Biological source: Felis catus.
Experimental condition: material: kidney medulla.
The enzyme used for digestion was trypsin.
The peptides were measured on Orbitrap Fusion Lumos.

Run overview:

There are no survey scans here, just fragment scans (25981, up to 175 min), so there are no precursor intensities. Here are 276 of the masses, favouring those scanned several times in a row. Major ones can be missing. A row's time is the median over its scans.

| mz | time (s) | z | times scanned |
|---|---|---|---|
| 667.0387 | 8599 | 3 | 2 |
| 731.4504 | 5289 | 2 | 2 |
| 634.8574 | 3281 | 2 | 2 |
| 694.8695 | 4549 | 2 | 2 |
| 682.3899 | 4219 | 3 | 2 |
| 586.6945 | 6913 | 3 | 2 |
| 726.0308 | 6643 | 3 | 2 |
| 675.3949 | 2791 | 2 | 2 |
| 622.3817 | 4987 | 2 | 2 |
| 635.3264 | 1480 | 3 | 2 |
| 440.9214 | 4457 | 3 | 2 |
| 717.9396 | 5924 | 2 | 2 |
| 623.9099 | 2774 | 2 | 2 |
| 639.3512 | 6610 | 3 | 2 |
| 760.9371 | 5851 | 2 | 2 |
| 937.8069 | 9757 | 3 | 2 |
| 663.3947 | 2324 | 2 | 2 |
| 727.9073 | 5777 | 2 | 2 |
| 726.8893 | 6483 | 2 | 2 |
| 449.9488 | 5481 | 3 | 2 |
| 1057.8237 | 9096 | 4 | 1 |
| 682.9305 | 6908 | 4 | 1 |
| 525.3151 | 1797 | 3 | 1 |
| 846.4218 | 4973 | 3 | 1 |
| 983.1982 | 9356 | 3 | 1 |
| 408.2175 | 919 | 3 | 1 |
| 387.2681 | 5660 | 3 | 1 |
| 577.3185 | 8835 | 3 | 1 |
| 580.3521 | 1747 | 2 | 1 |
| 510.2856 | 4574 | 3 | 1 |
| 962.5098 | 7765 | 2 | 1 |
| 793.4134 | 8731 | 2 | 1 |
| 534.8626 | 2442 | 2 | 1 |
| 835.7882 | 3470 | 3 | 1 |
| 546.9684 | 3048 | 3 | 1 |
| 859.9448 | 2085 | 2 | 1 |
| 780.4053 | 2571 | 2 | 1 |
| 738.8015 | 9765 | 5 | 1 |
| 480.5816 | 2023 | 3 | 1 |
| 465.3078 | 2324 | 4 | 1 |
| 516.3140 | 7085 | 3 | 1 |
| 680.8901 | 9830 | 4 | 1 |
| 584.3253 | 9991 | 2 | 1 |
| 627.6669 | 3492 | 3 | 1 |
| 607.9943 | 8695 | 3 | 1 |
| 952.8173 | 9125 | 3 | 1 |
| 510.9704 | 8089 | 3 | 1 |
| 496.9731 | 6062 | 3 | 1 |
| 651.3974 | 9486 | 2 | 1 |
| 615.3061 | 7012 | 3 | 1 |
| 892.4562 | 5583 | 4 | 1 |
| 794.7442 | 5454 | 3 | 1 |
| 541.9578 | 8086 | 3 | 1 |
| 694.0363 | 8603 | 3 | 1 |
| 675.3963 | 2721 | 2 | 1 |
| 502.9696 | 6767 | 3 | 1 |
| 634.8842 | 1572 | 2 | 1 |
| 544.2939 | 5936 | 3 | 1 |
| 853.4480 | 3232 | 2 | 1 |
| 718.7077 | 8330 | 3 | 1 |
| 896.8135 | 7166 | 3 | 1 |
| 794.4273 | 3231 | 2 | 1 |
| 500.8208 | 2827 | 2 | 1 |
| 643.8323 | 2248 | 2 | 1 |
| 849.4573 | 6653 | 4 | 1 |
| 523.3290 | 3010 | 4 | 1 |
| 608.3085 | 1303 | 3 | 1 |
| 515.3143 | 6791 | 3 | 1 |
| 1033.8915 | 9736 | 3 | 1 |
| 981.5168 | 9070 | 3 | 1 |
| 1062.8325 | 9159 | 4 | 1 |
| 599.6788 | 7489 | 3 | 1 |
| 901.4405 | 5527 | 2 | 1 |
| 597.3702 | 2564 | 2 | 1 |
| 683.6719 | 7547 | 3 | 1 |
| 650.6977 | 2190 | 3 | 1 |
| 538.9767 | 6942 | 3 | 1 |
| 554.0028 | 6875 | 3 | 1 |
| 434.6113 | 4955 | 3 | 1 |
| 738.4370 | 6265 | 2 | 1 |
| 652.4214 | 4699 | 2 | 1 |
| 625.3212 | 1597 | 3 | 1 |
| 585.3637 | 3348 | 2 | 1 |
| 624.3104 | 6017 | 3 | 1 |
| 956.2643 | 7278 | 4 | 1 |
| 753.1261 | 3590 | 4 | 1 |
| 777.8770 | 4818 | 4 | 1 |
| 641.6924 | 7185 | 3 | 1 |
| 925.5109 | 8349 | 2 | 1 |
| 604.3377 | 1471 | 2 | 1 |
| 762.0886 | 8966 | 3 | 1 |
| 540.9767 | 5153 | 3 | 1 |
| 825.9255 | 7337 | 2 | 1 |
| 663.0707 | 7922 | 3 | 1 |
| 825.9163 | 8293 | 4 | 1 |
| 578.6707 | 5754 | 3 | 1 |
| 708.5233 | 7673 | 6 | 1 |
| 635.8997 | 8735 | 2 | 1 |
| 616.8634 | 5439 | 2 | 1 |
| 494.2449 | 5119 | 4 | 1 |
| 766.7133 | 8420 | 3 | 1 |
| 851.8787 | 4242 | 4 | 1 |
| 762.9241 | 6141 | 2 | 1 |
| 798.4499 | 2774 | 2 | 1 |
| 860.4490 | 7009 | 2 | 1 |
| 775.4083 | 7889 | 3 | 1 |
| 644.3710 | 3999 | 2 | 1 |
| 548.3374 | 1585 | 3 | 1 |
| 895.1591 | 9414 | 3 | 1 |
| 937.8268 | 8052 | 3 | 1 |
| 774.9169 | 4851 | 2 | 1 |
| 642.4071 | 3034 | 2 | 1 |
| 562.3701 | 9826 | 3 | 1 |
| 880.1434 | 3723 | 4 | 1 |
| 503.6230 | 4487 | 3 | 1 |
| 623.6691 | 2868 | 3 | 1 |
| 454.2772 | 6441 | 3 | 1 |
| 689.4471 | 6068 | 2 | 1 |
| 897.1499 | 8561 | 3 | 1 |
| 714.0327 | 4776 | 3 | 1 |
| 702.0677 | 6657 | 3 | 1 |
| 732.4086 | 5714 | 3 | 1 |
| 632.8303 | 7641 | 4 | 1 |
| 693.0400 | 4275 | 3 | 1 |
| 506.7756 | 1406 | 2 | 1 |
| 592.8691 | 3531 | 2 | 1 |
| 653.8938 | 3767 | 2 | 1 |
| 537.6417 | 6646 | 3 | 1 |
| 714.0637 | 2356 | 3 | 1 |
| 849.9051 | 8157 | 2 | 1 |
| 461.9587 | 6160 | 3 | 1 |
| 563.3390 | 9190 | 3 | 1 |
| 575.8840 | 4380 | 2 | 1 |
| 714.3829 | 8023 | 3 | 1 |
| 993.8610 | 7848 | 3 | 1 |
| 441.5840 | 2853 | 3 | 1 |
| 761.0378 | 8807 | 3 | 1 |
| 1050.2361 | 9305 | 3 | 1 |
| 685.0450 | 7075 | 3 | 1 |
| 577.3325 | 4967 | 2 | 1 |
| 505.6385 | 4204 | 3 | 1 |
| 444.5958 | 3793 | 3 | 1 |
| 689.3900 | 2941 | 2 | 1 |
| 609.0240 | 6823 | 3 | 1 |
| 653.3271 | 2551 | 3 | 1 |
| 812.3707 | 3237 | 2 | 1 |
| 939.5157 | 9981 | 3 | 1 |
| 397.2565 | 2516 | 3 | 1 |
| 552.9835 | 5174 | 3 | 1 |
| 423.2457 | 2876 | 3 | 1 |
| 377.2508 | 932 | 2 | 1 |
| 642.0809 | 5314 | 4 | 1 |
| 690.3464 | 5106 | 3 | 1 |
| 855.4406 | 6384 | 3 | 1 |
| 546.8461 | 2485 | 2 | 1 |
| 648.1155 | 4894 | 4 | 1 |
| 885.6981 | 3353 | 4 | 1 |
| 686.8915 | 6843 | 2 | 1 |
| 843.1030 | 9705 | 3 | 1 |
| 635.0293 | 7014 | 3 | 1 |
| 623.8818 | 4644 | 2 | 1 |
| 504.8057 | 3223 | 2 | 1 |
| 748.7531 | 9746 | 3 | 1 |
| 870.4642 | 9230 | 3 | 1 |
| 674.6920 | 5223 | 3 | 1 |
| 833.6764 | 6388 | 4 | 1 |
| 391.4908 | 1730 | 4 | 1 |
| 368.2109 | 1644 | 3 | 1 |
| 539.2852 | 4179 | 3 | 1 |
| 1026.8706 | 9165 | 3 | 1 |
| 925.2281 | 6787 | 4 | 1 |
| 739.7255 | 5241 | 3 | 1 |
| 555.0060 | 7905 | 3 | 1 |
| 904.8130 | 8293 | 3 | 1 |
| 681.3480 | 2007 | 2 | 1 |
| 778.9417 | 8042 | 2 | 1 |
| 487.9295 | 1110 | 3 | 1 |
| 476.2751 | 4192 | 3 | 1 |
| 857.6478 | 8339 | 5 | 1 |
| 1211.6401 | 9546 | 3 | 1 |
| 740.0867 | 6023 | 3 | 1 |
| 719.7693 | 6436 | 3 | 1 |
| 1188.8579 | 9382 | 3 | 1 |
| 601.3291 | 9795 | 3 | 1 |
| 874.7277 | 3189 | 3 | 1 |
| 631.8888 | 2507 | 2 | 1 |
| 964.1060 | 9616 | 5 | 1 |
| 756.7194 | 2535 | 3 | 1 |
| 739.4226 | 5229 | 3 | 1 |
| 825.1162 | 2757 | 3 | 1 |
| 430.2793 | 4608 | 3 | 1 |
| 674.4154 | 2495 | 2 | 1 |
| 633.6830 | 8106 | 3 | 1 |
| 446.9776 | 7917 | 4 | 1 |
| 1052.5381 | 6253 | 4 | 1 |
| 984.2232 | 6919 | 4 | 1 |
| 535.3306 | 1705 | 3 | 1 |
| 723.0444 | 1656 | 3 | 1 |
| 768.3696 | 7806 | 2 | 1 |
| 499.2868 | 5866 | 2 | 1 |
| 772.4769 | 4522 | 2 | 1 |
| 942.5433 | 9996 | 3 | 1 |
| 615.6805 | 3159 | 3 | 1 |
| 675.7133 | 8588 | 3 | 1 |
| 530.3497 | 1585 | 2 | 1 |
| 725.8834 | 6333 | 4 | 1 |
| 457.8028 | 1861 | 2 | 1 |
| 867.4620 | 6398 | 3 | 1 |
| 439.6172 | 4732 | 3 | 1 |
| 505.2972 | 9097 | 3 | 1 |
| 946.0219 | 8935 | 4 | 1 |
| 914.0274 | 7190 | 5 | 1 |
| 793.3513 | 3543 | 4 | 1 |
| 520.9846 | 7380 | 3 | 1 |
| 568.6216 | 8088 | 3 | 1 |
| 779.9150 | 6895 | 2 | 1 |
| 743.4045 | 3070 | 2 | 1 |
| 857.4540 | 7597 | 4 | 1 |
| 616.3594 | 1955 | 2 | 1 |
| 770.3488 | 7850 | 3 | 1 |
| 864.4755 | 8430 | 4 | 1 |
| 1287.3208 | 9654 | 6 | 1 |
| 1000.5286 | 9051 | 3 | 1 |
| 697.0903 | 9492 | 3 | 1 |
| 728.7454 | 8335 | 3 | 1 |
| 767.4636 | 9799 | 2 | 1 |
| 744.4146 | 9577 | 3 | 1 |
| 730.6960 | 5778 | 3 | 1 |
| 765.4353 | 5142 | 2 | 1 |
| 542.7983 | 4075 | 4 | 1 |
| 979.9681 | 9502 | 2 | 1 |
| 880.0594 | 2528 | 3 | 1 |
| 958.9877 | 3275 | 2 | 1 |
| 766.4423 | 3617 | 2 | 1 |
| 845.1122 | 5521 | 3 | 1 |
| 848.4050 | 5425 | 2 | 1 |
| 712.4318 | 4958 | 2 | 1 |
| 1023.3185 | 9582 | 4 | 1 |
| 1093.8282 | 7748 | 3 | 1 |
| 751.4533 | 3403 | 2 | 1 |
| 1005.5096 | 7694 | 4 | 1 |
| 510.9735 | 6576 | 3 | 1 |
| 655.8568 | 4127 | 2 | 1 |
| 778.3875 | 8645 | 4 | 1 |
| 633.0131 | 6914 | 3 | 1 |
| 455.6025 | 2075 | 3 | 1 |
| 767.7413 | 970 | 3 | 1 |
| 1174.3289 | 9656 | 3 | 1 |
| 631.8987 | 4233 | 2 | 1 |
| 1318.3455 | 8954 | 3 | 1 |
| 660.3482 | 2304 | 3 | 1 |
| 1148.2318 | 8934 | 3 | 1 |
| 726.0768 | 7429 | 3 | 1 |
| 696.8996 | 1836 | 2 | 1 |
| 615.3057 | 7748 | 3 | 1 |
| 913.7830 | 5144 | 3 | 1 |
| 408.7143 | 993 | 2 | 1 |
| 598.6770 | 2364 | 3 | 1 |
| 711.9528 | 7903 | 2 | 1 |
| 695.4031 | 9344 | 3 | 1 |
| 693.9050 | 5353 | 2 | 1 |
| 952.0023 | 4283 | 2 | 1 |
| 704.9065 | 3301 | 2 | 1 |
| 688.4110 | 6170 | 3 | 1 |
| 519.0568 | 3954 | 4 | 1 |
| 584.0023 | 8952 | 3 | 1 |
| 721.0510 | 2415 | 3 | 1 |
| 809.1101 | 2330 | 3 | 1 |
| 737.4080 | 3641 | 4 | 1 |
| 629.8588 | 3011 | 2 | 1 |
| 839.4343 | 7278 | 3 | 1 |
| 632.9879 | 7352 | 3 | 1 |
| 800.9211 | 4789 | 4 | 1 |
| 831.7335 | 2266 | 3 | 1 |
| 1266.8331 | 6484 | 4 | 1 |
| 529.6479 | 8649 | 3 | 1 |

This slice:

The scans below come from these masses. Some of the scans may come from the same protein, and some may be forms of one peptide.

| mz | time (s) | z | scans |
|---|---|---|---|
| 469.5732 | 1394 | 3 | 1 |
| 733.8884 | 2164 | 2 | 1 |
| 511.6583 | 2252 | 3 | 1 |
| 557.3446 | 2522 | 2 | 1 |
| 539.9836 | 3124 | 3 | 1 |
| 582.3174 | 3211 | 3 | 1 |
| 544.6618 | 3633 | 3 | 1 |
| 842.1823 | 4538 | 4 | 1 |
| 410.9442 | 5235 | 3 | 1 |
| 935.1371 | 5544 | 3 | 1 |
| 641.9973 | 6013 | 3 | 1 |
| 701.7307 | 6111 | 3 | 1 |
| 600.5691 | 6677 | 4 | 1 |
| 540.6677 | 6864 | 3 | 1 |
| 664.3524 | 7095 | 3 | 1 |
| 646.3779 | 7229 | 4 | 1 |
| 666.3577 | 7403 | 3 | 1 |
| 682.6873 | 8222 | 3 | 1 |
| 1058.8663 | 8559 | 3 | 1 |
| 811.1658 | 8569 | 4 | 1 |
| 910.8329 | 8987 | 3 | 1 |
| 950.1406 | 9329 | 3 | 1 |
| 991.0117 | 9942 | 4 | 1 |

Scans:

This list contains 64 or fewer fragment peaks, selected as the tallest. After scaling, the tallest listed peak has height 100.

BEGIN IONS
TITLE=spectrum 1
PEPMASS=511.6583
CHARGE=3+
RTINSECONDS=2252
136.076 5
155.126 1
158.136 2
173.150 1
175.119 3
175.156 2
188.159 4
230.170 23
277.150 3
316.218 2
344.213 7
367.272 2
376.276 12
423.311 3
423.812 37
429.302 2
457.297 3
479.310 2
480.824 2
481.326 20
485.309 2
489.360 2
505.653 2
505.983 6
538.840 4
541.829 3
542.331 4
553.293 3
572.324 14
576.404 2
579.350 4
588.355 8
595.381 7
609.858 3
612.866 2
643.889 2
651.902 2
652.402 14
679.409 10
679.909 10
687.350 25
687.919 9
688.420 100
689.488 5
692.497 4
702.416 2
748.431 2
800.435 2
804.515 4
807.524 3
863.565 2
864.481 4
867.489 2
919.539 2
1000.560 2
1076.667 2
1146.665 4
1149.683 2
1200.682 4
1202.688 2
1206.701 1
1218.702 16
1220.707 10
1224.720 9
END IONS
Peptide call: [TMT6plex]-INDDLK[TMT6plex]K[TMT6plex] [fairly high] or [TMT6plex]-NIDDLK[TMT6plex]K[TMT6plex] [very low]
The peaks leave doubt about the order of one residue pair.
Source protein: NADH dehydrogenase [ubiquinone] iron-sulfur protein 4, mitochondrial (NDUFS4, A0ABI7XQT1)
Peak labels (first sequence):
whole tag	230.170
y2 2+	367.272
y1	376.276
y3 2+	423.812
a2	429.302
b2	457.297
y4 2+	481.326
prec-H2O 3+	505.653
prec-NH3 3+	505.983
y5 2+	538.840
b3	572.324
b6 2+	579.350
b4	687.350
b5	800.435
y5	1076.667

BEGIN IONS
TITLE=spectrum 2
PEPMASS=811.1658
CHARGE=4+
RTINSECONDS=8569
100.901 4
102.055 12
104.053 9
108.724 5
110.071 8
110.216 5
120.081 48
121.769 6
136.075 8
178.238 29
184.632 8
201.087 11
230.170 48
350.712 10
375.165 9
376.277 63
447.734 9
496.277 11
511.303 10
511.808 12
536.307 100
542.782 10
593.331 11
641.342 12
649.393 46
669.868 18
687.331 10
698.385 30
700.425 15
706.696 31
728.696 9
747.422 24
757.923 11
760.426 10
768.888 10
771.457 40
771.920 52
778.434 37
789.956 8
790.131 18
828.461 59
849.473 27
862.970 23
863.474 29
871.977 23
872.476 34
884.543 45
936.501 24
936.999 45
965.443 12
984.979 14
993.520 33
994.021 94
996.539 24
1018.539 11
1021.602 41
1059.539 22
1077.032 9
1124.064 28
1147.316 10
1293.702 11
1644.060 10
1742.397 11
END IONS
Peptide call: [TMT6plex]-ISAAQAIHPGYGFLSENMEFAELC[Carbamidomethyl]K[TMT6plex] [high]
Source protein: Methylcrotonoyl-CoA carboxylase 1 (MCCC1, A0ABI7YYC7)
Peak labels:
Imm-E	102.055
Imm-M	104.053
Imm-H	110.071
Imm-F	120.081
Imm-Y	136.075
internal AE	201.087
whole tag	230.170
internal PGYG	375.165
y1	376.277
b8 2+	511.303
b8 2+ 13C	511.808
y2	536.307
y3	649.393
b11 2+	669.868
b12 2+	698.385
b5	700.425
y4-H2O	760.426
b6	771.457
b13 2+	771.920
y4	778.434
b14 2+	828.461
y5	849.473
b15-H2O 2+	862.970
b15-H2O 2+ 13C	863.474
b15 2+	871.977
b15 2+ 13C	872.476
b7	884.543
b16 2+	936.501
b16 2+ 13C	936.999
b17 2+	993.520
y6	996.539
b8	1021.602

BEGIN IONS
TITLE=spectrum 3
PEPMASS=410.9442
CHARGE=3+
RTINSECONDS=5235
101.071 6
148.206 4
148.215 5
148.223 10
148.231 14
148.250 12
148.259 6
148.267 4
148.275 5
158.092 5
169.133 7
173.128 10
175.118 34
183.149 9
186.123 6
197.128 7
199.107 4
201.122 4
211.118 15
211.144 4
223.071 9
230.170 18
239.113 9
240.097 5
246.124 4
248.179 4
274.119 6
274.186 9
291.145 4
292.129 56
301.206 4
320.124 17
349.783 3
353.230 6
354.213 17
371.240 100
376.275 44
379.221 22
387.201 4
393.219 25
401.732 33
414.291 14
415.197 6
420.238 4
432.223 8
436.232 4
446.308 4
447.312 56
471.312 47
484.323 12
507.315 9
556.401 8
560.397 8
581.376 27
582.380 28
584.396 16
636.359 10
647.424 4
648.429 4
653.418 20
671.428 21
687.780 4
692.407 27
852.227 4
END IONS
Peptide call: [TMT6plex]-AIGISLAK[TMT6plex] [high]
Source protein: AU RNA binding methylglutaconyl-CoA hydratase (AUH, A0ABI7WX74)
Peak labels:
whole tag	230.170
b1	301.206
y1	376.275
b2	414.291
y2	447.312
b3	471.312
a4	556.401
y3	560.397
b4	584.396
y4	647.424
b5-H2O	653.418
b5	671.428

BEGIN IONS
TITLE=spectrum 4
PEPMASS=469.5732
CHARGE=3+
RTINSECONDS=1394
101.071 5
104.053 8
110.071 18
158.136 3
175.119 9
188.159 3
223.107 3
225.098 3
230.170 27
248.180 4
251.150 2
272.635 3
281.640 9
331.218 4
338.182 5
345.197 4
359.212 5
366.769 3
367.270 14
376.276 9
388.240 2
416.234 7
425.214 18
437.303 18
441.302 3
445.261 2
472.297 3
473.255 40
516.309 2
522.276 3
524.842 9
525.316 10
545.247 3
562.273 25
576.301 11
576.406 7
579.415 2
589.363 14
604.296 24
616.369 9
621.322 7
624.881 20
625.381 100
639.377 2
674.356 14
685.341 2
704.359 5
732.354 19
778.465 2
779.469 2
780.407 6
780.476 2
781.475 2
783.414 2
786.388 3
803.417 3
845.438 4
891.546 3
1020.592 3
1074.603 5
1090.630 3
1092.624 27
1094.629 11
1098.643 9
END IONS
Peptide call: [TMT6plex]-DAGMQLHSYR [medium]
Peak labels:
Imm-Q	101.071
Imm-M	104.053
Imm-H	110.071
y1	175.119
whole tag	230.170
y4-H2O 2+	272.635
y4 2+	281.640
y2	338.182
b1	345.197
a2	388.240
b2	416.234
y3	425.214
a3	445.261
b3	473.255
y4-NH3	545.247
y4	562.273
a4	576.301
b4	604.296
a5	704.359
b5	732.354
y6-NH3	786.388
y6	803.417
b6	845.438

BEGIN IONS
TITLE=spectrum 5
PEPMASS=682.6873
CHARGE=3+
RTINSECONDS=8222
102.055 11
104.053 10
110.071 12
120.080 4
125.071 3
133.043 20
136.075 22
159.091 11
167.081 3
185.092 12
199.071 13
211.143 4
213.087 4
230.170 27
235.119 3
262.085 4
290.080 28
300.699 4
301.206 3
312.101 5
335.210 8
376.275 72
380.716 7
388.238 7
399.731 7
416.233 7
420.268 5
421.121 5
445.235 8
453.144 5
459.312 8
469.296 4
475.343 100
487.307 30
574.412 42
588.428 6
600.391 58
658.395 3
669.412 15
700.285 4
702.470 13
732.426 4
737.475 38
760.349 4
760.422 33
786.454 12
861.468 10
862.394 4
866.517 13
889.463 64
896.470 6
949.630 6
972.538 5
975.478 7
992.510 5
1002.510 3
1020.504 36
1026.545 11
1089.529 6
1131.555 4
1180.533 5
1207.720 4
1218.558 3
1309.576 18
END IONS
Peptide call: [TMT6plex]-ASVLC[Carbamidomethyl]EMC[Carbamidomethyl]EYVVK[TMT6plex] [high]
Source protein: Prosaposin (PSAP, A0ABI7YHN0)
Peak labels:
Imm-E	102.055
Imm-M	104.053
Imm-C(cam)	133.043
Imm-Y	136.075
whole tag	230.170
internal C[Carbamidomethyl]E-CO	262.085
internal C[Carbamidomethyl]E	290.080
b1	301.206
y1	376.275
b2	388.238
internal C[Carbamidomethyl]EM	421.121
internal C[Carbamidomethyl]EY	453.144
a3	459.312
b3-H2O	469.296
y2	475.343
b3	487.307
y3	574.412
b4	600.391
a5	732.426
y4	737.475
b5	760.422
a6	861.468
y5	866.517
b6	889.463
a7	992.510
b7	1020.504
y6	1026.545
b8	1180.533
b9	1309.576

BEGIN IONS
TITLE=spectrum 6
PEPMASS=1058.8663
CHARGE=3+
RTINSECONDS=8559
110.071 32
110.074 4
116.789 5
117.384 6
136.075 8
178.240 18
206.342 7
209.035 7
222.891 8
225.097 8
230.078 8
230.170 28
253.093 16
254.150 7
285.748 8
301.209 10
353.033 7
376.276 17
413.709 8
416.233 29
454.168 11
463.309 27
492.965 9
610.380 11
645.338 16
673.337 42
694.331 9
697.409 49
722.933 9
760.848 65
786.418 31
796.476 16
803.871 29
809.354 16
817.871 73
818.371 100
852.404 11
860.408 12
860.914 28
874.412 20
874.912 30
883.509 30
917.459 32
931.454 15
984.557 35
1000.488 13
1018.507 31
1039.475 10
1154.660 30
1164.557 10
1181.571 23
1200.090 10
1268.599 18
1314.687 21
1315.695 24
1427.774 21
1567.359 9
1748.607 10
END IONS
Peptide call: [TMT6plex]-ADQELMTYSHDNIIC[Carbamidomethyl]GITSVSFSK[TMT6plex] [high]
Source protein: G protein subunit beta 1 (GNB1, A0ABI8AFA2)
Peak labels:
Imm-H	110.071
Imm-Y	136.075
internal SH	225.097
internal DN	230.078
whole tag	230.170
internal HD	253.093
b1	301.209
y1	376.276
b2	416.233
internal SHDN	454.168
y2	463.309
y3	610.380
a4	645.338
b4	673.337
b10-H2O 2+	694.331
y4	697.409
b11 2+	760.848
b5	786.418
y5	796.476
b12-NH3 2+	809.354
b12 2+	817.871
b12 2+ 13C	818.371
b13 2+	874.412
b13 2+ 13C	874.912
y6	883.509
b6	917.459
y7	984.557
b7-H2O	1000.488
b7	1018.507
b16 2+	1039.475
y9	1154.660
b8	1181.571
b9	1268.599
y10	1314.687
y10 13C	1315.695
y11	1427.774

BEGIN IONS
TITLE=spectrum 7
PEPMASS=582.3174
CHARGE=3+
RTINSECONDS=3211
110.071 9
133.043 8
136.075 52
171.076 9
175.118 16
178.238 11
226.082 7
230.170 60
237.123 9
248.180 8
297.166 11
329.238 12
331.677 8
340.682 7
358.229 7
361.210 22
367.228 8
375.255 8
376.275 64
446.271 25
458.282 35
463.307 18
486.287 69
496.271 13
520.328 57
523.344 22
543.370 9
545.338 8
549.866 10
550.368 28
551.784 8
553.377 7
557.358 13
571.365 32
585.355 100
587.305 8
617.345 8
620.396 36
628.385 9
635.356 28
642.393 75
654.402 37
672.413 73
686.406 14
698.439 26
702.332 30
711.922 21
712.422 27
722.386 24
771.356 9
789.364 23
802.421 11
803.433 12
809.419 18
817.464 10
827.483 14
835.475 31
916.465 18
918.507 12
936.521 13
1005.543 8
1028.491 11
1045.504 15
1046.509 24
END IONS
Peptide call: [TMT6plex]-VEITYTSSDGSK[TMT6plex] [high]
Source protein: Isocitrate dehydrogenase [NADP] (IDH1, A0ABI7YFB6)
Peak labels:
Imm-Y	136.075
whole tag	230.170
b1	329.238
y1	376.275
b2	458.282
y2	463.307
y3	520.328
a3	543.370
b3	571.365
y4-H2O	617.345
y4	635.356
b4-H2O	654.402
b4	672.413
y5	722.386
y6	809.419
b5-H2O	817.464
b5	835.475
b6-H2O	918.507
b6	936.521
b7-H2O	1005.543

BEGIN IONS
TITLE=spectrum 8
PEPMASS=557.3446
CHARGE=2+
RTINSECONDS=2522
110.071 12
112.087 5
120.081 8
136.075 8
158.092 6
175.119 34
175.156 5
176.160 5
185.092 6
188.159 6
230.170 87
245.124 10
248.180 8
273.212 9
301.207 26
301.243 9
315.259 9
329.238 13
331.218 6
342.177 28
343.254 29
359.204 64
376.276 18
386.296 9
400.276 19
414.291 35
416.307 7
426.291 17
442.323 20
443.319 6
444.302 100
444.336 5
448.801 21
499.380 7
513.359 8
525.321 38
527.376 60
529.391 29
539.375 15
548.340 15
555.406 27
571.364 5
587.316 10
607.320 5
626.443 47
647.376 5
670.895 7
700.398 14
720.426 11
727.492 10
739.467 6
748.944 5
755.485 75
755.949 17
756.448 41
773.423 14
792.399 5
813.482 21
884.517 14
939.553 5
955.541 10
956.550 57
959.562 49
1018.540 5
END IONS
Peptide call: [TMT6plex]-ALIVEPSR [high]
Source protein: ATP-dependent RNA helicase (DDX1, A0ABI7X6H9)
Peak labels:
Imm-R-NH3	112.087
y1-NH3	158.092
y1	175.119
whole tag	230.170
y2-NH3	245.124
a1	273.212
b1	301.207
y3-NH3	342.177
y3	359.204
a2	386.296
b2	414.291
a3	499.380
b3	527.376
prec-H2O 2+	548.340
y5	587.316
b4	626.443
y6	700.398
a5	727.492
b5	755.485
y7	813.482

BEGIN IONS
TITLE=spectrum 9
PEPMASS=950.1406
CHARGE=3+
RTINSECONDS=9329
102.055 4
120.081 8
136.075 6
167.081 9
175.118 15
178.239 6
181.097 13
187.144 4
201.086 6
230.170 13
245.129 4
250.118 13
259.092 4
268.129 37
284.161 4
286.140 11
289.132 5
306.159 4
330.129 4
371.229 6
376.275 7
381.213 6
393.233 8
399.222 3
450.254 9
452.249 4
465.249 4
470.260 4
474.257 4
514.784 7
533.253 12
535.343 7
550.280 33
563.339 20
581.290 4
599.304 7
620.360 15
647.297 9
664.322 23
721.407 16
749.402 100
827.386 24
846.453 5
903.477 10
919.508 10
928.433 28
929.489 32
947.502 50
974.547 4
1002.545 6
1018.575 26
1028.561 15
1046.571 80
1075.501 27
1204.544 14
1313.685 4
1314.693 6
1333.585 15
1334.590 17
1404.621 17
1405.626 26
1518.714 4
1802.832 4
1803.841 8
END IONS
Peptide call: [TMT6plex]-YGIGEPTVPSTIAEEFTYNPFMR [high]
Source protein: Hydroxyacylglutathione hydrolase, mitochondrial (IGFALS, A0ABI7WDT4)
Peak labels:
Imm-E	102.055
Imm-F	120.081
Imm-Y	136.075
y1	175.118
internal AE	201.086
whole tag	230.170
internal PF	245.129
internal EE	259.092
internal PST-H2O	268.129
internal VPS	284.161
internal PST	286.140
y2-NH3	289.132
y2	306.159
internal AEE	330.129
b1	393.233
internal PSTI	399.222
b2	450.254
internal PSTIA	470.260
y4-NH3	533.253
a3	535.343
y4	550.280
b3	563.339
internal PSTIAE	599.304
b4	620.360
y5-NH3	647.297
y5	664.322
a5	721.407
b5	749.402
y6	827.386
b6	846.453
a7	919.508
y7	928.433
b7-H2O	929.489
b7	947.502
a8	1018.575
b8-H2O	1028.561
b8	1046.571
y8	1075.501
y9	1204.544
b11-H2O	1313.685
b11-H2O 13C	1314.693
y10	1333.585
y10 13C	1334.590
y11	1404.621
y11 13C	1405.626
y15	1802.832
y15 13C	1803.841

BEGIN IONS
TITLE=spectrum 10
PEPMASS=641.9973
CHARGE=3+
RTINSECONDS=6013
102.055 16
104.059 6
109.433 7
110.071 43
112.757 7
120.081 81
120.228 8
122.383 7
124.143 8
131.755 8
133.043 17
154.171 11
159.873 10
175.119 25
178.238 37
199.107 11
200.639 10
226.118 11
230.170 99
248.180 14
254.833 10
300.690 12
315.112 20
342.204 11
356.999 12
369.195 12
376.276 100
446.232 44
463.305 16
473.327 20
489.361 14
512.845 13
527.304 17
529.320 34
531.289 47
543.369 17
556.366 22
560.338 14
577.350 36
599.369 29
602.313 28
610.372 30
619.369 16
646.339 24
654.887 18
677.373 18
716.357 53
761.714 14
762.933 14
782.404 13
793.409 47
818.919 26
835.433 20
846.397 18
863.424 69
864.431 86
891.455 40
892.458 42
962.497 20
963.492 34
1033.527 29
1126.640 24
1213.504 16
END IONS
Peptide call: [TMT6plex]-WADNFVAPGC[Carbamidomethyl]GGSK[TMT6plex] [high]
Source protein: Solute carrier family 35 member F6 (SLC35F6, A0ABI7XHJ1)
Peak labels:
Imm-F	120.081
Imm-C(cam)	133.043
internal APG	226.118
whole tag	230.170
internal PGC[Carbamidomethyl]	315.112
y5 2+	369.195
y1	376.276
y7 2+	446.232
y2	463.305
y9 2+	531.289
y4	577.350
b3	602.313
b4	716.357
a5	835.433
b5-NH3	846.397
b5	863.424
y7	891.455
y7 13C	892.458
b6	962.497
b7	1033.527

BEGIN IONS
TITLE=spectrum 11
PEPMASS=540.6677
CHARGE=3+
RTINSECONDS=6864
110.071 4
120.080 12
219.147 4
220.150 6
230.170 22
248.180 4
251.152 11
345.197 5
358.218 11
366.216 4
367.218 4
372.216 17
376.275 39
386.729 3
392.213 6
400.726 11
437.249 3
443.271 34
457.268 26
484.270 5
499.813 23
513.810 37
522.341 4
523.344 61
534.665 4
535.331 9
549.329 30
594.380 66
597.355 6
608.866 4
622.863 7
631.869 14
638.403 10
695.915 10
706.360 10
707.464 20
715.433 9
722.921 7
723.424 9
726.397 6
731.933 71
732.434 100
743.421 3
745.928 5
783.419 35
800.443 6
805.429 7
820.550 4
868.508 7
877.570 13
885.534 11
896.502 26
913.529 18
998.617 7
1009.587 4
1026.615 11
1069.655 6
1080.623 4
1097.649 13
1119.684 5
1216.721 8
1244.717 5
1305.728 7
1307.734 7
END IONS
Peptide call: [TMT6plex]-DRLEGLLAFK[TMT6plex] [high]
Source protein: AU RNA binding methylglutaconyl-CoA hydratase (AUH, A0ABI7WX74)
Peak labels:
Imm-F	120.080
whole tag	230.170
b2 2+	251.152
b1	345.197
b4 2+	372.216
y1	376.275
b5-NH3 2+	392.213
b5 2+	400.726
b6 2+	457.268
b2-NH3	484.270
b7 2+	513.810
y2	523.344
prec-H2O 3+	534.665
b8 2+	549.329
y3	594.380
b3-NH3	597.355
b9 2+	622.863
y9 2+	638.403
y4	707.464
a4	715.433
b4-NH3	726.397
b4	743.421
b5-NH3	783.419
b5	800.443
y5	820.550
y6	877.570
a6	885.534
b6-NH3	896.502
b6	913.529
a7	998.617
b7-NH3	1009.587
b7	1026.615
a8	1069.655
b8-NH3	1080.623
b8	1097.649
a9	1216.721
b9	1244.717

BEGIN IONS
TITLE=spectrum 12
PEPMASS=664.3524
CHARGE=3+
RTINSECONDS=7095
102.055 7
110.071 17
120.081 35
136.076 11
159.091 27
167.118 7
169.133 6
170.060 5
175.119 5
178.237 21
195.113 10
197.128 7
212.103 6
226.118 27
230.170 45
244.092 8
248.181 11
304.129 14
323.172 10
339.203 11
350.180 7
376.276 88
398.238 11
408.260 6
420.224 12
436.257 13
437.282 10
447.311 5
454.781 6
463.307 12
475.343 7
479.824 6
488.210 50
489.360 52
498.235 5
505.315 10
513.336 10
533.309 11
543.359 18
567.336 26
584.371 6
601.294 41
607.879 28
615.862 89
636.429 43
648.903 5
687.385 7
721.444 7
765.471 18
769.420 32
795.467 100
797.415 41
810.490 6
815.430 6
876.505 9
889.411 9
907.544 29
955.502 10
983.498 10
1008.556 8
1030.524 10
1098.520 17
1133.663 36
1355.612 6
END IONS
Peptide call: RTDDIPVWDQEFLK[TMT6plex] [high]
Source protein: S-phase kinase-associated protein 1 (SKP1, A0ABI7Z0L2)
Peak labels:
Imm-E	102.055
Imm-F	120.081
Imm-W	159.091
whole tag	230.170
y1	376.276
b4	488.210
y2	489.360
internal PVWD	498.235
b5	601.294
y3	636.429
y4	765.471
a7	769.420
b7	797.415
y5-NH3	876.505
a8	955.502
b8	983.498
y6	1008.556
b9	1098.520
b11	1355.612

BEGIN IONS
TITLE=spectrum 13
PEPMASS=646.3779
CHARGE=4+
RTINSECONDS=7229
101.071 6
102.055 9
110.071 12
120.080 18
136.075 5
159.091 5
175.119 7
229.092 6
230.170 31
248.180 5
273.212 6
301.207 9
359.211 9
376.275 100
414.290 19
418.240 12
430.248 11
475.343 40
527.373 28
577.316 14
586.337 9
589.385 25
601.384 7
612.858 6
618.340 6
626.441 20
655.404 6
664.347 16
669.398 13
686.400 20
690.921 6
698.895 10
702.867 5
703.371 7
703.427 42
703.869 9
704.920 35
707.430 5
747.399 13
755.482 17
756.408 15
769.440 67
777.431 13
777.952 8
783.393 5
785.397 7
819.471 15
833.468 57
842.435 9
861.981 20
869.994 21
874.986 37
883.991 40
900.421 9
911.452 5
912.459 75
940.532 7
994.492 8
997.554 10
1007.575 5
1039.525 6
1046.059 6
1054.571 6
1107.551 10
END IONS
Relative to scan 8, the neutral mass is about 1468.81 Da heavier. Recurring here: that scan's b1, b2, b3, b4 and b5.
Peptide call: [TMT6plex]-ALIVEPSRELAEQTLNNVK[TMT6plex] [high]
Source protein: ATP-dependent RNA helicase (DDX1, A0ABI7X6H9)
Peak labels:
Imm-Q	101.071
Imm-E	102.055
internal NN	229.092
whole tag	230.170
a1	273.212
b1	301.207
y1	376.275
b2	414.290
y2	475.343
b3	527.373
y3	589.385
b9 2+	612.858
b4	626.441
b10 2+	669.398
y4-NH3	686.400
y4	703.427
b11 2+	704.920
b5	755.482
b12 2+	769.440
b13 2+	833.468
b14-H2O 2+	874.986
b14 2+	883.991
b15 2+	940.532
b16 2+	997.554
b17-NH3 2+	1046.059
b17 2+	1054.571

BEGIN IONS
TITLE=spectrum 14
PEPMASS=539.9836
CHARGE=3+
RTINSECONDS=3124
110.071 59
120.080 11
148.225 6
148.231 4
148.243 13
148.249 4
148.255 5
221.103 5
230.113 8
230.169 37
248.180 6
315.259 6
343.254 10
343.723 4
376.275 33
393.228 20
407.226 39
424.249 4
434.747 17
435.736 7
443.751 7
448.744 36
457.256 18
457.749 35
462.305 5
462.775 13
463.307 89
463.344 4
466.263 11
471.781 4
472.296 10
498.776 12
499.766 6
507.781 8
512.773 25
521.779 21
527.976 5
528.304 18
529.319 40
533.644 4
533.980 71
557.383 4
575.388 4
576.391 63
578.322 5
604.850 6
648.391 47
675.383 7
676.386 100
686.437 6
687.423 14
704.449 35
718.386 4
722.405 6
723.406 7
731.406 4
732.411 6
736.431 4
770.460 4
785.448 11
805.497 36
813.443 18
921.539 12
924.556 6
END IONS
Peptide call: [TMT6plex]-LEGFHTQISK[TMT6plex] [high]
Source protein: Proteasome activator complex subunit 1 (PSME1, A0ABI7ZZE2)
Peak labels:
Imm-H	110.071
Imm-F	120.080
internal TQ	230.113
whole tag	230.169
a1	315.259
b1	343.254
y4-H2O 2+	343.723
y1	376.275
b5 2+	407.226
b6-H2O 2+	448.744
b6 2+	457.749
y6-H2O 2+	462.775
y2	463.307
y6 2+	471.781
b2	472.296
b7-H2O 2+	512.773
b7 2+	521.779
b3	529.319
prec-H2O 3+	533.980
y3	576.391
b8 2+	578.322
a4	648.391
b4	676.386
y4-H2O	686.437
y4-NH3	687.423
y4	704.449
a5	785.448
y5	805.497
b5	813.443

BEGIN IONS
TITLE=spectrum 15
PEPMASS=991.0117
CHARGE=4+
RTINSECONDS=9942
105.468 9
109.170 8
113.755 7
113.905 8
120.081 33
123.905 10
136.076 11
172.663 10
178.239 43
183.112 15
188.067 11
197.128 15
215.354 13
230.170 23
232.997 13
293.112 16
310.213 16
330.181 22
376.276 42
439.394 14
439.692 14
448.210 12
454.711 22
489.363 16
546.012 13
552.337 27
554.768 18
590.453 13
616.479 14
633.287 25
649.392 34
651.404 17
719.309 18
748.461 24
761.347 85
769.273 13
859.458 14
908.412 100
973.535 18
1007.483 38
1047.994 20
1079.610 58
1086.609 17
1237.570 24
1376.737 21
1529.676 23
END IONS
Peptide call: [TMT6plex]-QC[Carbamidomethyl]DQFVTEYEPVLIEVLVEVM[Oxidation]DPSFVC[Carbamidomethyl]LK[TMT6plex] [fairly high]
Source protein: Prosaposin (PSAP, A0ABI7YHN0)
Peak labels:
Imm-F	120.081
Imm-Y	136.076
internal PV	197.128
whole tag	230.170
internal EY	293.112
internal PVL	310.213
y1	376.276
y2	489.363
internal PVLIE	552.337
b3	633.287
y3	649.392
internal PVLIEV	651.404
y4	748.461
b4	761.347
b5	908.412
b6	1007.483
y7	1079.610
b8	1237.570
y10-CH4SO	1376.737
b10	1529.676

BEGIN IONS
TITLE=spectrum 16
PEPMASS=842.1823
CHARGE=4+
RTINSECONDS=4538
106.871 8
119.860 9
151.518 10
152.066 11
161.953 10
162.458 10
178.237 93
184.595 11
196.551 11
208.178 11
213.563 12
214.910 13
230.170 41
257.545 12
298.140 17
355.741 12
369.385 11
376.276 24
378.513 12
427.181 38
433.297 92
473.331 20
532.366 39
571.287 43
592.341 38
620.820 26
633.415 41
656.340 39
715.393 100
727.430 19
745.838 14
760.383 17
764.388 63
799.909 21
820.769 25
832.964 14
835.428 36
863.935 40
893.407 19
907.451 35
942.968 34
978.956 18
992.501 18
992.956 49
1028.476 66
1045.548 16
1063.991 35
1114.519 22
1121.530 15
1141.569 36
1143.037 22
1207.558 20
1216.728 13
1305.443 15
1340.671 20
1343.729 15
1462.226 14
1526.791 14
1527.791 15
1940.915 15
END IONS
Peptide call: [TMT6plex]-GAQTGAPAEEVAAVASGAAGGDDGGASGRPQPK[TMT6plex] [fairly high]
Source protein: Anion exchange protein (SLC4A2, A0ABI7ZZ76)
Peak labels:
whole tag	230.170
internal PAE	298.140
y1	376.276
internal PAEE	427.181
y2	473.331
y10 2+	592.341
b6	715.393
y14 2+	764.388
y15 2+	799.909
y16 2+	835.428
y17 2+	863.935
y18 2+	907.451
y19 2+	942.968
y20 2+	992.501
b10	1141.569

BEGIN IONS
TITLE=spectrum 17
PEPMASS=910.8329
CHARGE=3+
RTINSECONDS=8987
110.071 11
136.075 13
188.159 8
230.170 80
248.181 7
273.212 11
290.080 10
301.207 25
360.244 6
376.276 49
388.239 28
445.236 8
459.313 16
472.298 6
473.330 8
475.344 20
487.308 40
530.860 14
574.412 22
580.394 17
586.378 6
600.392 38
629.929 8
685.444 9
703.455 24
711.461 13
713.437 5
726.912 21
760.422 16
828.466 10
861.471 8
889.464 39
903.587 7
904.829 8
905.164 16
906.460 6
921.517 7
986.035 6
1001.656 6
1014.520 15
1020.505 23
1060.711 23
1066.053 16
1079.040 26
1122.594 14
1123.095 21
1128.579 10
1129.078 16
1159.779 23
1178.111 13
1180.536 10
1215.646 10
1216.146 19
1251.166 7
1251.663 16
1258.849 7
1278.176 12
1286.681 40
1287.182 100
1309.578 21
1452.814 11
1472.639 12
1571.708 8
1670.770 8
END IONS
Relative to scan 5, this peptide measures about 684.44 Da heavier. Recurring here: that scan's b5, b6, b7, b8, b9, y1, y2 and y3.
Peptide call: [TMT6plex]-ASVLC[Carbamidomethyl]EMC[Carbamidomethyl]EYVVK[TMT6plex]EVVK[TMT6plex] [high]
Source protein: Prosaposin (PSAP, A0ABI7YHN0)
Peak labels:
Imm-Y	136.075
whole tag	230.170
a1	273.212
internal C[Carbamidomethyl]E	290.080
b1	301.207
a2	360.244
y1	376.276
b2	388.239
a3	459.313
y2	475.344
b3	487.308
y5 2+	530.860
y3	574.412
y6 2+	580.394
internal VK[TMT6plex]E	586.378
b4	600.392
y7 2+	629.929
y4-H2O	685.444
y4	703.455
y8 2+	711.461
b5	760.422
a6	861.471
b6	889.464
prec-H2O 3+	904.829
prec-NH3 3+	905.164
y11 2+	921.517
y12 2+	986.035
b13 2+	1014.520
b7	1020.505
y5	1060.711
y13 2+	1066.053
b14 2+	1079.040
y14 2+	1122.594
y14 2+ 13C	1123.095
b15 2+	1128.579
b15 2+ 13C	1129.078
y6	1159.779
b16 2+	1178.111
b8	1180.536
y16 2+	1215.646
y16 2+ 13C	1216.146
y7	1258.849
b9	1309.578
b10	1472.639
b11	1571.708
b12	1670.770

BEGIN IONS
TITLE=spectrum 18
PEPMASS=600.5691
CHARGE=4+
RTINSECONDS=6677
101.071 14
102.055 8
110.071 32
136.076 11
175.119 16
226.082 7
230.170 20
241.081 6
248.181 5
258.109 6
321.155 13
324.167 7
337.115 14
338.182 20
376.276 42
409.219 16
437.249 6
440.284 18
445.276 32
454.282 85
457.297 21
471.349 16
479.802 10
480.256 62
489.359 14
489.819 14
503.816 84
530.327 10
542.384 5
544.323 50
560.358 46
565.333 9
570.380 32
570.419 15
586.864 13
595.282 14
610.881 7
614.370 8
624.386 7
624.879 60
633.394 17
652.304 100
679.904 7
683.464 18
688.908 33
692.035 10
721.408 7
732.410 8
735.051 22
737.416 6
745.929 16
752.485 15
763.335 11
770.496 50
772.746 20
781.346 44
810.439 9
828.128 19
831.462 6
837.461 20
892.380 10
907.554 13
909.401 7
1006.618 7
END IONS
Peptide call: [TMT6plex]-AVGLISHVLEQNQEGDAAYR [high]
Source protein: AU RNA binding methylglutaconyl-CoA hydratase (AUH, A0ABI7WX74)
Peak labels:
Imm-Q	101.071
Imm-E	102.055
Imm-H	110.071
Imm-Y	136.076
y1	175.119
whole tag	230.170
internal EQ	258.109
y2-NH3	321.155
internal SHV	324.167
y2	338.182
y3	409.219
internal ISHV	437.249
b7-H2O 2+	445.276
b7 2+	454.282
b3	457.297
y4	480.256
b8 2+	503.816
a4	542.384
b9 2+	560.358
b4	570.380
y5	595.282
b10 2+	624.879
y6	652.304
b11-H2O 2+	679.904
b5	683.464
b11 2+	688.908
b12-NH3 2+	737.416
b12 2+	745.929
b6-H2O	752.485
y7-H2O	763.335
b6	770.496
y7	781.346
y8-NH3	892.380
b7	907.554
y8	909.401
b8	1006.618

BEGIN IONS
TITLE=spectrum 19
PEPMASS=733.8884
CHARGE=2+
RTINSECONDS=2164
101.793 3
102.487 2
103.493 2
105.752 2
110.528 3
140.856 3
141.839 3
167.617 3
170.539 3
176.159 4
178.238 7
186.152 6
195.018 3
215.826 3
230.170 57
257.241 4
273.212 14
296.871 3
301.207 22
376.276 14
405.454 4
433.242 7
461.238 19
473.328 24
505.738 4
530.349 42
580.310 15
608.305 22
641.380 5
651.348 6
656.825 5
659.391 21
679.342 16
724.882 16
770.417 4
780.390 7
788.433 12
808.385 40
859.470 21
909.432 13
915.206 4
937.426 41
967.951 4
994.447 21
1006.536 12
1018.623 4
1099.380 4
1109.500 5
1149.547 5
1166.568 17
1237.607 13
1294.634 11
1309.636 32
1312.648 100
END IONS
Peptide call: unidentified

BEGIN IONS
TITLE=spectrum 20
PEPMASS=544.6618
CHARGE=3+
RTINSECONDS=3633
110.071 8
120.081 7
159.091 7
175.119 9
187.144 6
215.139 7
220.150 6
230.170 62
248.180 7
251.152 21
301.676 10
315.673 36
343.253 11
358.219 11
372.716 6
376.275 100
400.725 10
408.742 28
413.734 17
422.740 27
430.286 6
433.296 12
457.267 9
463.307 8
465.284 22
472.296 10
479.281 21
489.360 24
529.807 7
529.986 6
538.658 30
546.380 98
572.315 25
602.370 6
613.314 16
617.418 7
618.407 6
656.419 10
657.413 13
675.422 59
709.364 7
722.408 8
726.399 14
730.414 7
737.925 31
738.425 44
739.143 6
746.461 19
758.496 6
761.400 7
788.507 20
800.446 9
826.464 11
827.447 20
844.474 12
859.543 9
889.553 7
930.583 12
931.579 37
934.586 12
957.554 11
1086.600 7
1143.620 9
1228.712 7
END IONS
Peptide call: [TMT6plex]-RDELTLEGIK[TMT6plex] [high]
Source protein: RNA helicase (EIF4A3, A0ABI7Z4L7)
Peak labels:
internal LT-CO	187.144
internal LT	215.139
whole tag	230.170
b2 2+	251.152
b3 2+	315.673
y1	376.275
b5-H2O 2+	413.734
b5 2+	422.740
internal ELTL	457.267
b6 2+	479.281
y2	489.360
prec-H2O 3+	538.658
y3	546.380
b8 2+	572.315
b3-NH3	613.314
y4-H2O	657.413
y4	675.422
b4-NH3	726.399
y5	788.507
b5-H2O	826.464
b5-NH3	827.447
b5	844.474
y6	889.553
b6	957.554
b7	1086.600
b8	1143.620

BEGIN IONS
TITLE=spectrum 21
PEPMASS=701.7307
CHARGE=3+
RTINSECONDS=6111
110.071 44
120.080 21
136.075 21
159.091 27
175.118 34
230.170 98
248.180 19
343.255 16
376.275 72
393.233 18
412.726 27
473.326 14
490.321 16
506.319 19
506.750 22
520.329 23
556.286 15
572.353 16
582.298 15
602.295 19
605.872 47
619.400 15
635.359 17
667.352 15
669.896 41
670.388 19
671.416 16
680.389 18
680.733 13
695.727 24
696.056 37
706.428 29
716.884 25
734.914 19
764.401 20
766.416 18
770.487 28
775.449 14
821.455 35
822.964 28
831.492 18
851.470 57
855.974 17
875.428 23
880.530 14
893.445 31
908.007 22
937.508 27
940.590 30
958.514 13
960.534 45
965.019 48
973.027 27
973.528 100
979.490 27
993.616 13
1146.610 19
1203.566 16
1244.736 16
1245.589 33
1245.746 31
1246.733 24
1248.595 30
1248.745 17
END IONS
Peptide call: [TMT6plex]-YLEEENRGIVVLGINR [high]
Source protein: AU RNA binding methylglutaconyl-CoA hydratase (AUH, A0ABI7WX74)
Peak labels:
Imm-Y	136.075
y1	175.118
whole tag	230.170
b1	393.233
b2	506.319
y5	572.353
b7 2+	582.298
b8-NH3 2+	602.295
y11 2+	605.872
b3	635.359
b9 2+	667.352
y12 2+	670.388
y6	671.416
prec-H2O 3+	695.727
prec-NH3 3+	696.056
b10 2+	716.884
y13 2+	734.914
b4	764.401
b11 2+	766.416
y7	770.487
b12 2+	822.964
b13 2+	851.470
y15 2+	855.974
b5-H2O	875.428
b5	893.445
b14 2+	908.007
y9	940.590

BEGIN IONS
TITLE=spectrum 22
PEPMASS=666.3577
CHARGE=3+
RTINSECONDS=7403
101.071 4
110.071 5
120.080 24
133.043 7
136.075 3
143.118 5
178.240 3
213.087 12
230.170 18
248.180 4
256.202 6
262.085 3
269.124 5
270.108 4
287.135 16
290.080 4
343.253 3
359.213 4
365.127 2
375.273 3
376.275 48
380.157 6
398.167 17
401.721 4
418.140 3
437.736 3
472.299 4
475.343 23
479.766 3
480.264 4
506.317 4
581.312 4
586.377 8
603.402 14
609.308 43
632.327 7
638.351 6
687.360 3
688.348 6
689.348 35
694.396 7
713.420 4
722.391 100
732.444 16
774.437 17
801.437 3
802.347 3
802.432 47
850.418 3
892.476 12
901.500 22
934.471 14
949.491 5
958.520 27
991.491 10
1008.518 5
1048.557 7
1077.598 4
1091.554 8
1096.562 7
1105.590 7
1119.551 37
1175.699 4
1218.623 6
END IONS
Peptide call: [TMT6plex]-EIC[Carbamidomethyl]GLVGFC[Carbamidomethyl]EQVK[TMT6plex] [high]
Source protein: Prosaposin (PSAP, A0ABI7YHN0)
Peak labels:
Imm-Q	101.071
Imm-F	120.080
Imm-C(cam)	133.043
whole tag	230.170
internal C[Carbamidomethyl]E-CO	262.085
internal C[Carbamidomethyl]E	290.080
b1	359.213
internal GFC[Carbamidomethyl]	365.127
y1	376.275
internal C[Carbamidomethyl]EQ	418.140
y5-H2O 2+	437.736
b2	472.299
y2	475.343
y3-NH3	586.377
y3	603.402
b3	632.327
b4	689.348
y4	732.444
a5	774.437
b5	802.432
y5	892.476
b6	901.500
b7	958.520
a8	1077.598
y7	1096.562
b8	1105.590

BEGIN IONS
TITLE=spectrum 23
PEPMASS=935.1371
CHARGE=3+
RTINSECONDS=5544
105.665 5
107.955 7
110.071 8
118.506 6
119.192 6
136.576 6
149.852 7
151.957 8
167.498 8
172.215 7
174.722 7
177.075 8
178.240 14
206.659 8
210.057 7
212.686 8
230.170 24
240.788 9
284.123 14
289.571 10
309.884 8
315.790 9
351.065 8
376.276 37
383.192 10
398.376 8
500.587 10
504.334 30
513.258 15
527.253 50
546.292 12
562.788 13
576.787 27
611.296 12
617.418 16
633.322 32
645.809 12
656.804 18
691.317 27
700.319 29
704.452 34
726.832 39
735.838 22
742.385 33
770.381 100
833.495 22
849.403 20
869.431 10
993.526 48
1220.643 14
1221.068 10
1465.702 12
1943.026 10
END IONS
Peptide call: [TMT6plex]-GQMSHPGEVC[Carbamidomethyl]SALNLC[Carbamidomethyl]ESLQK[TMT6plex] [high]
Source protein: Prosaposin (PSAP, A0ABI7YHN0)
Peak labels:
Imm-H	110.071
whole tag	230.170
internal PGE	284.123
y1	376.276
internal PGEV	383.192
y2	504.334
b8 2+	527.253
b3	546.292
b9 2+	576.787
y3	617.418
b4	633.322
b10 2+	656.804
b11-H2O 2+	691.317
b11 2+	700.319
y4	704.452
b12-H2O 2+	726.832
b12 2+	735.838
a5	742.385
b5	770.381
y5	833.495
b14 2+	849.403
y6	993.526
y8	1220.643

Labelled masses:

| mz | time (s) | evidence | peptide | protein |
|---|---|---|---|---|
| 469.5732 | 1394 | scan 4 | [TMT6plex]-DAGMQLHSYR (uncertain) | - |
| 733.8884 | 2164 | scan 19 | unknown | - |
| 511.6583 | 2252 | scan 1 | [TMT6plex]-INDDLK[TMT6plex]K[TMT6plex] | NDUFS4 |
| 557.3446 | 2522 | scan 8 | [TMT6plex]-ALIVEPSR | DDX1 |
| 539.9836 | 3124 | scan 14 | [TMT6plex]-LEGFHTQISK[TMT6plex] | PSME1 |
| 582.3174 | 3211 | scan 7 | [TMT6plex]-VEITYTSSDGSK[TMT6plex] | IDH1 |
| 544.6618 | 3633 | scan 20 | [TMT6plex]-RDELTLEGIK[TMT6plex] | EIF4A3 |
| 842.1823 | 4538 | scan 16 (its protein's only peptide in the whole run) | [TMT6plex]-GAQTGAPAEEVAAVASGAAGGDDGGASGRPQPK[TMT6plex] | SLC4A2 (rests on one peptide) |
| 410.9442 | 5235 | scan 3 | [TMT6plex]-AIGISLAK[TMT6plex] | AUH |
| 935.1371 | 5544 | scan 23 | [TMT6plex]-GQMSHPGEVC[Carbamidomethyl]SALNLC[Carbamidomethyl]ESLQK[TMT6plex] | PSAP |
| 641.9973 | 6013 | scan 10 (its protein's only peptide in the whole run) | [TMT6plex]-WADNFVAPGC[Carbamidomethyl]GGSK[TMT6plex] | SLC35F6 (rests on one peptide) |
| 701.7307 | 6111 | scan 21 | [TMT6plex]-YLEEENRGIVVLGINR | AUH |
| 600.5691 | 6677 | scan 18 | [TMT6plex]-AVGLISHVLEQNQEGDAAYR | AUH |
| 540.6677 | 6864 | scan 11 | [TMT6plex]-DRLEGLLAFK[TMT6plex] | AUH |
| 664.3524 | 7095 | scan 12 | RTDDIPVWDQEFLK[TMT6plex] | SKP1 |
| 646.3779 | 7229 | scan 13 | [TMT6plex]-ALIVEPSRELAEQTLNNVK[TMT6plex] | DDX1 |
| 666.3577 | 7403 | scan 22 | [TMT6plex]-EIC[Carbamidomethyl]GLVGFC[Carbamidomethyl]EQVK[TMT6plex] | PSAP |
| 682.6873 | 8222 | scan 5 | [TMT6plex]-ASVLC[Carbamidomethyl]EMC[Carbamidomethyl]EYVVK[TMT6plex] | PSAP |
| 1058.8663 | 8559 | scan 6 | [TMT6plex]-ADQELMTYSHDNIIC[Carbamidomethyl]GITSVSFSK[TMT6plex] | GNB1 |
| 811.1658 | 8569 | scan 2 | [TMT6plex]-ISAAQAIHPGYGFLSENMEFAELC[Carbamidomethyl]K[TMT6plex] | MCCC1 |
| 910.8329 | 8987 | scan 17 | [TMT6plex]-ASVLC[Carbamidomethyl]EMC[Carbamidomethyl]EYVVK[TMT6plex]EVVK[TMT6plex] | PSAP |
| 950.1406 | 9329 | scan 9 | [TMT6plex]-YGIGEPTVPSTIAEEFTYNPFMR | IGFALS |
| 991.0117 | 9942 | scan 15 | [TMT6plex]-QC[Carbamidomethyl]DQFVTEYEPVLIEVLVEVM[Oxidation]DPSFVC[Carbamidomethyl]LK[TMT6plex] | PSAP |

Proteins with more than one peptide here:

- Scans 3, 11, 18 and 21: 4 peptides of AU RNA binding methylglutaconyl-CoA hydratase (AUH, A0ABI7WX74). These scans cover residues 81-96, 227-234, 250-269 and 320-329 of its 339 residues.
- Scans 5, 15, 17, 22 and 23: 5 peptides of Prosaposin (PSAP, A0ABI7YHN0). These scans cover residues 170-190, 310-322, 358-374 and 497-525 of its 571 residues.
- Scans 8 and 13: 2 peptides of ATP-dependent RNA helicase (DDX1, A0ABI7X6H9). These scans cover residues 289-307 of its 740 residues.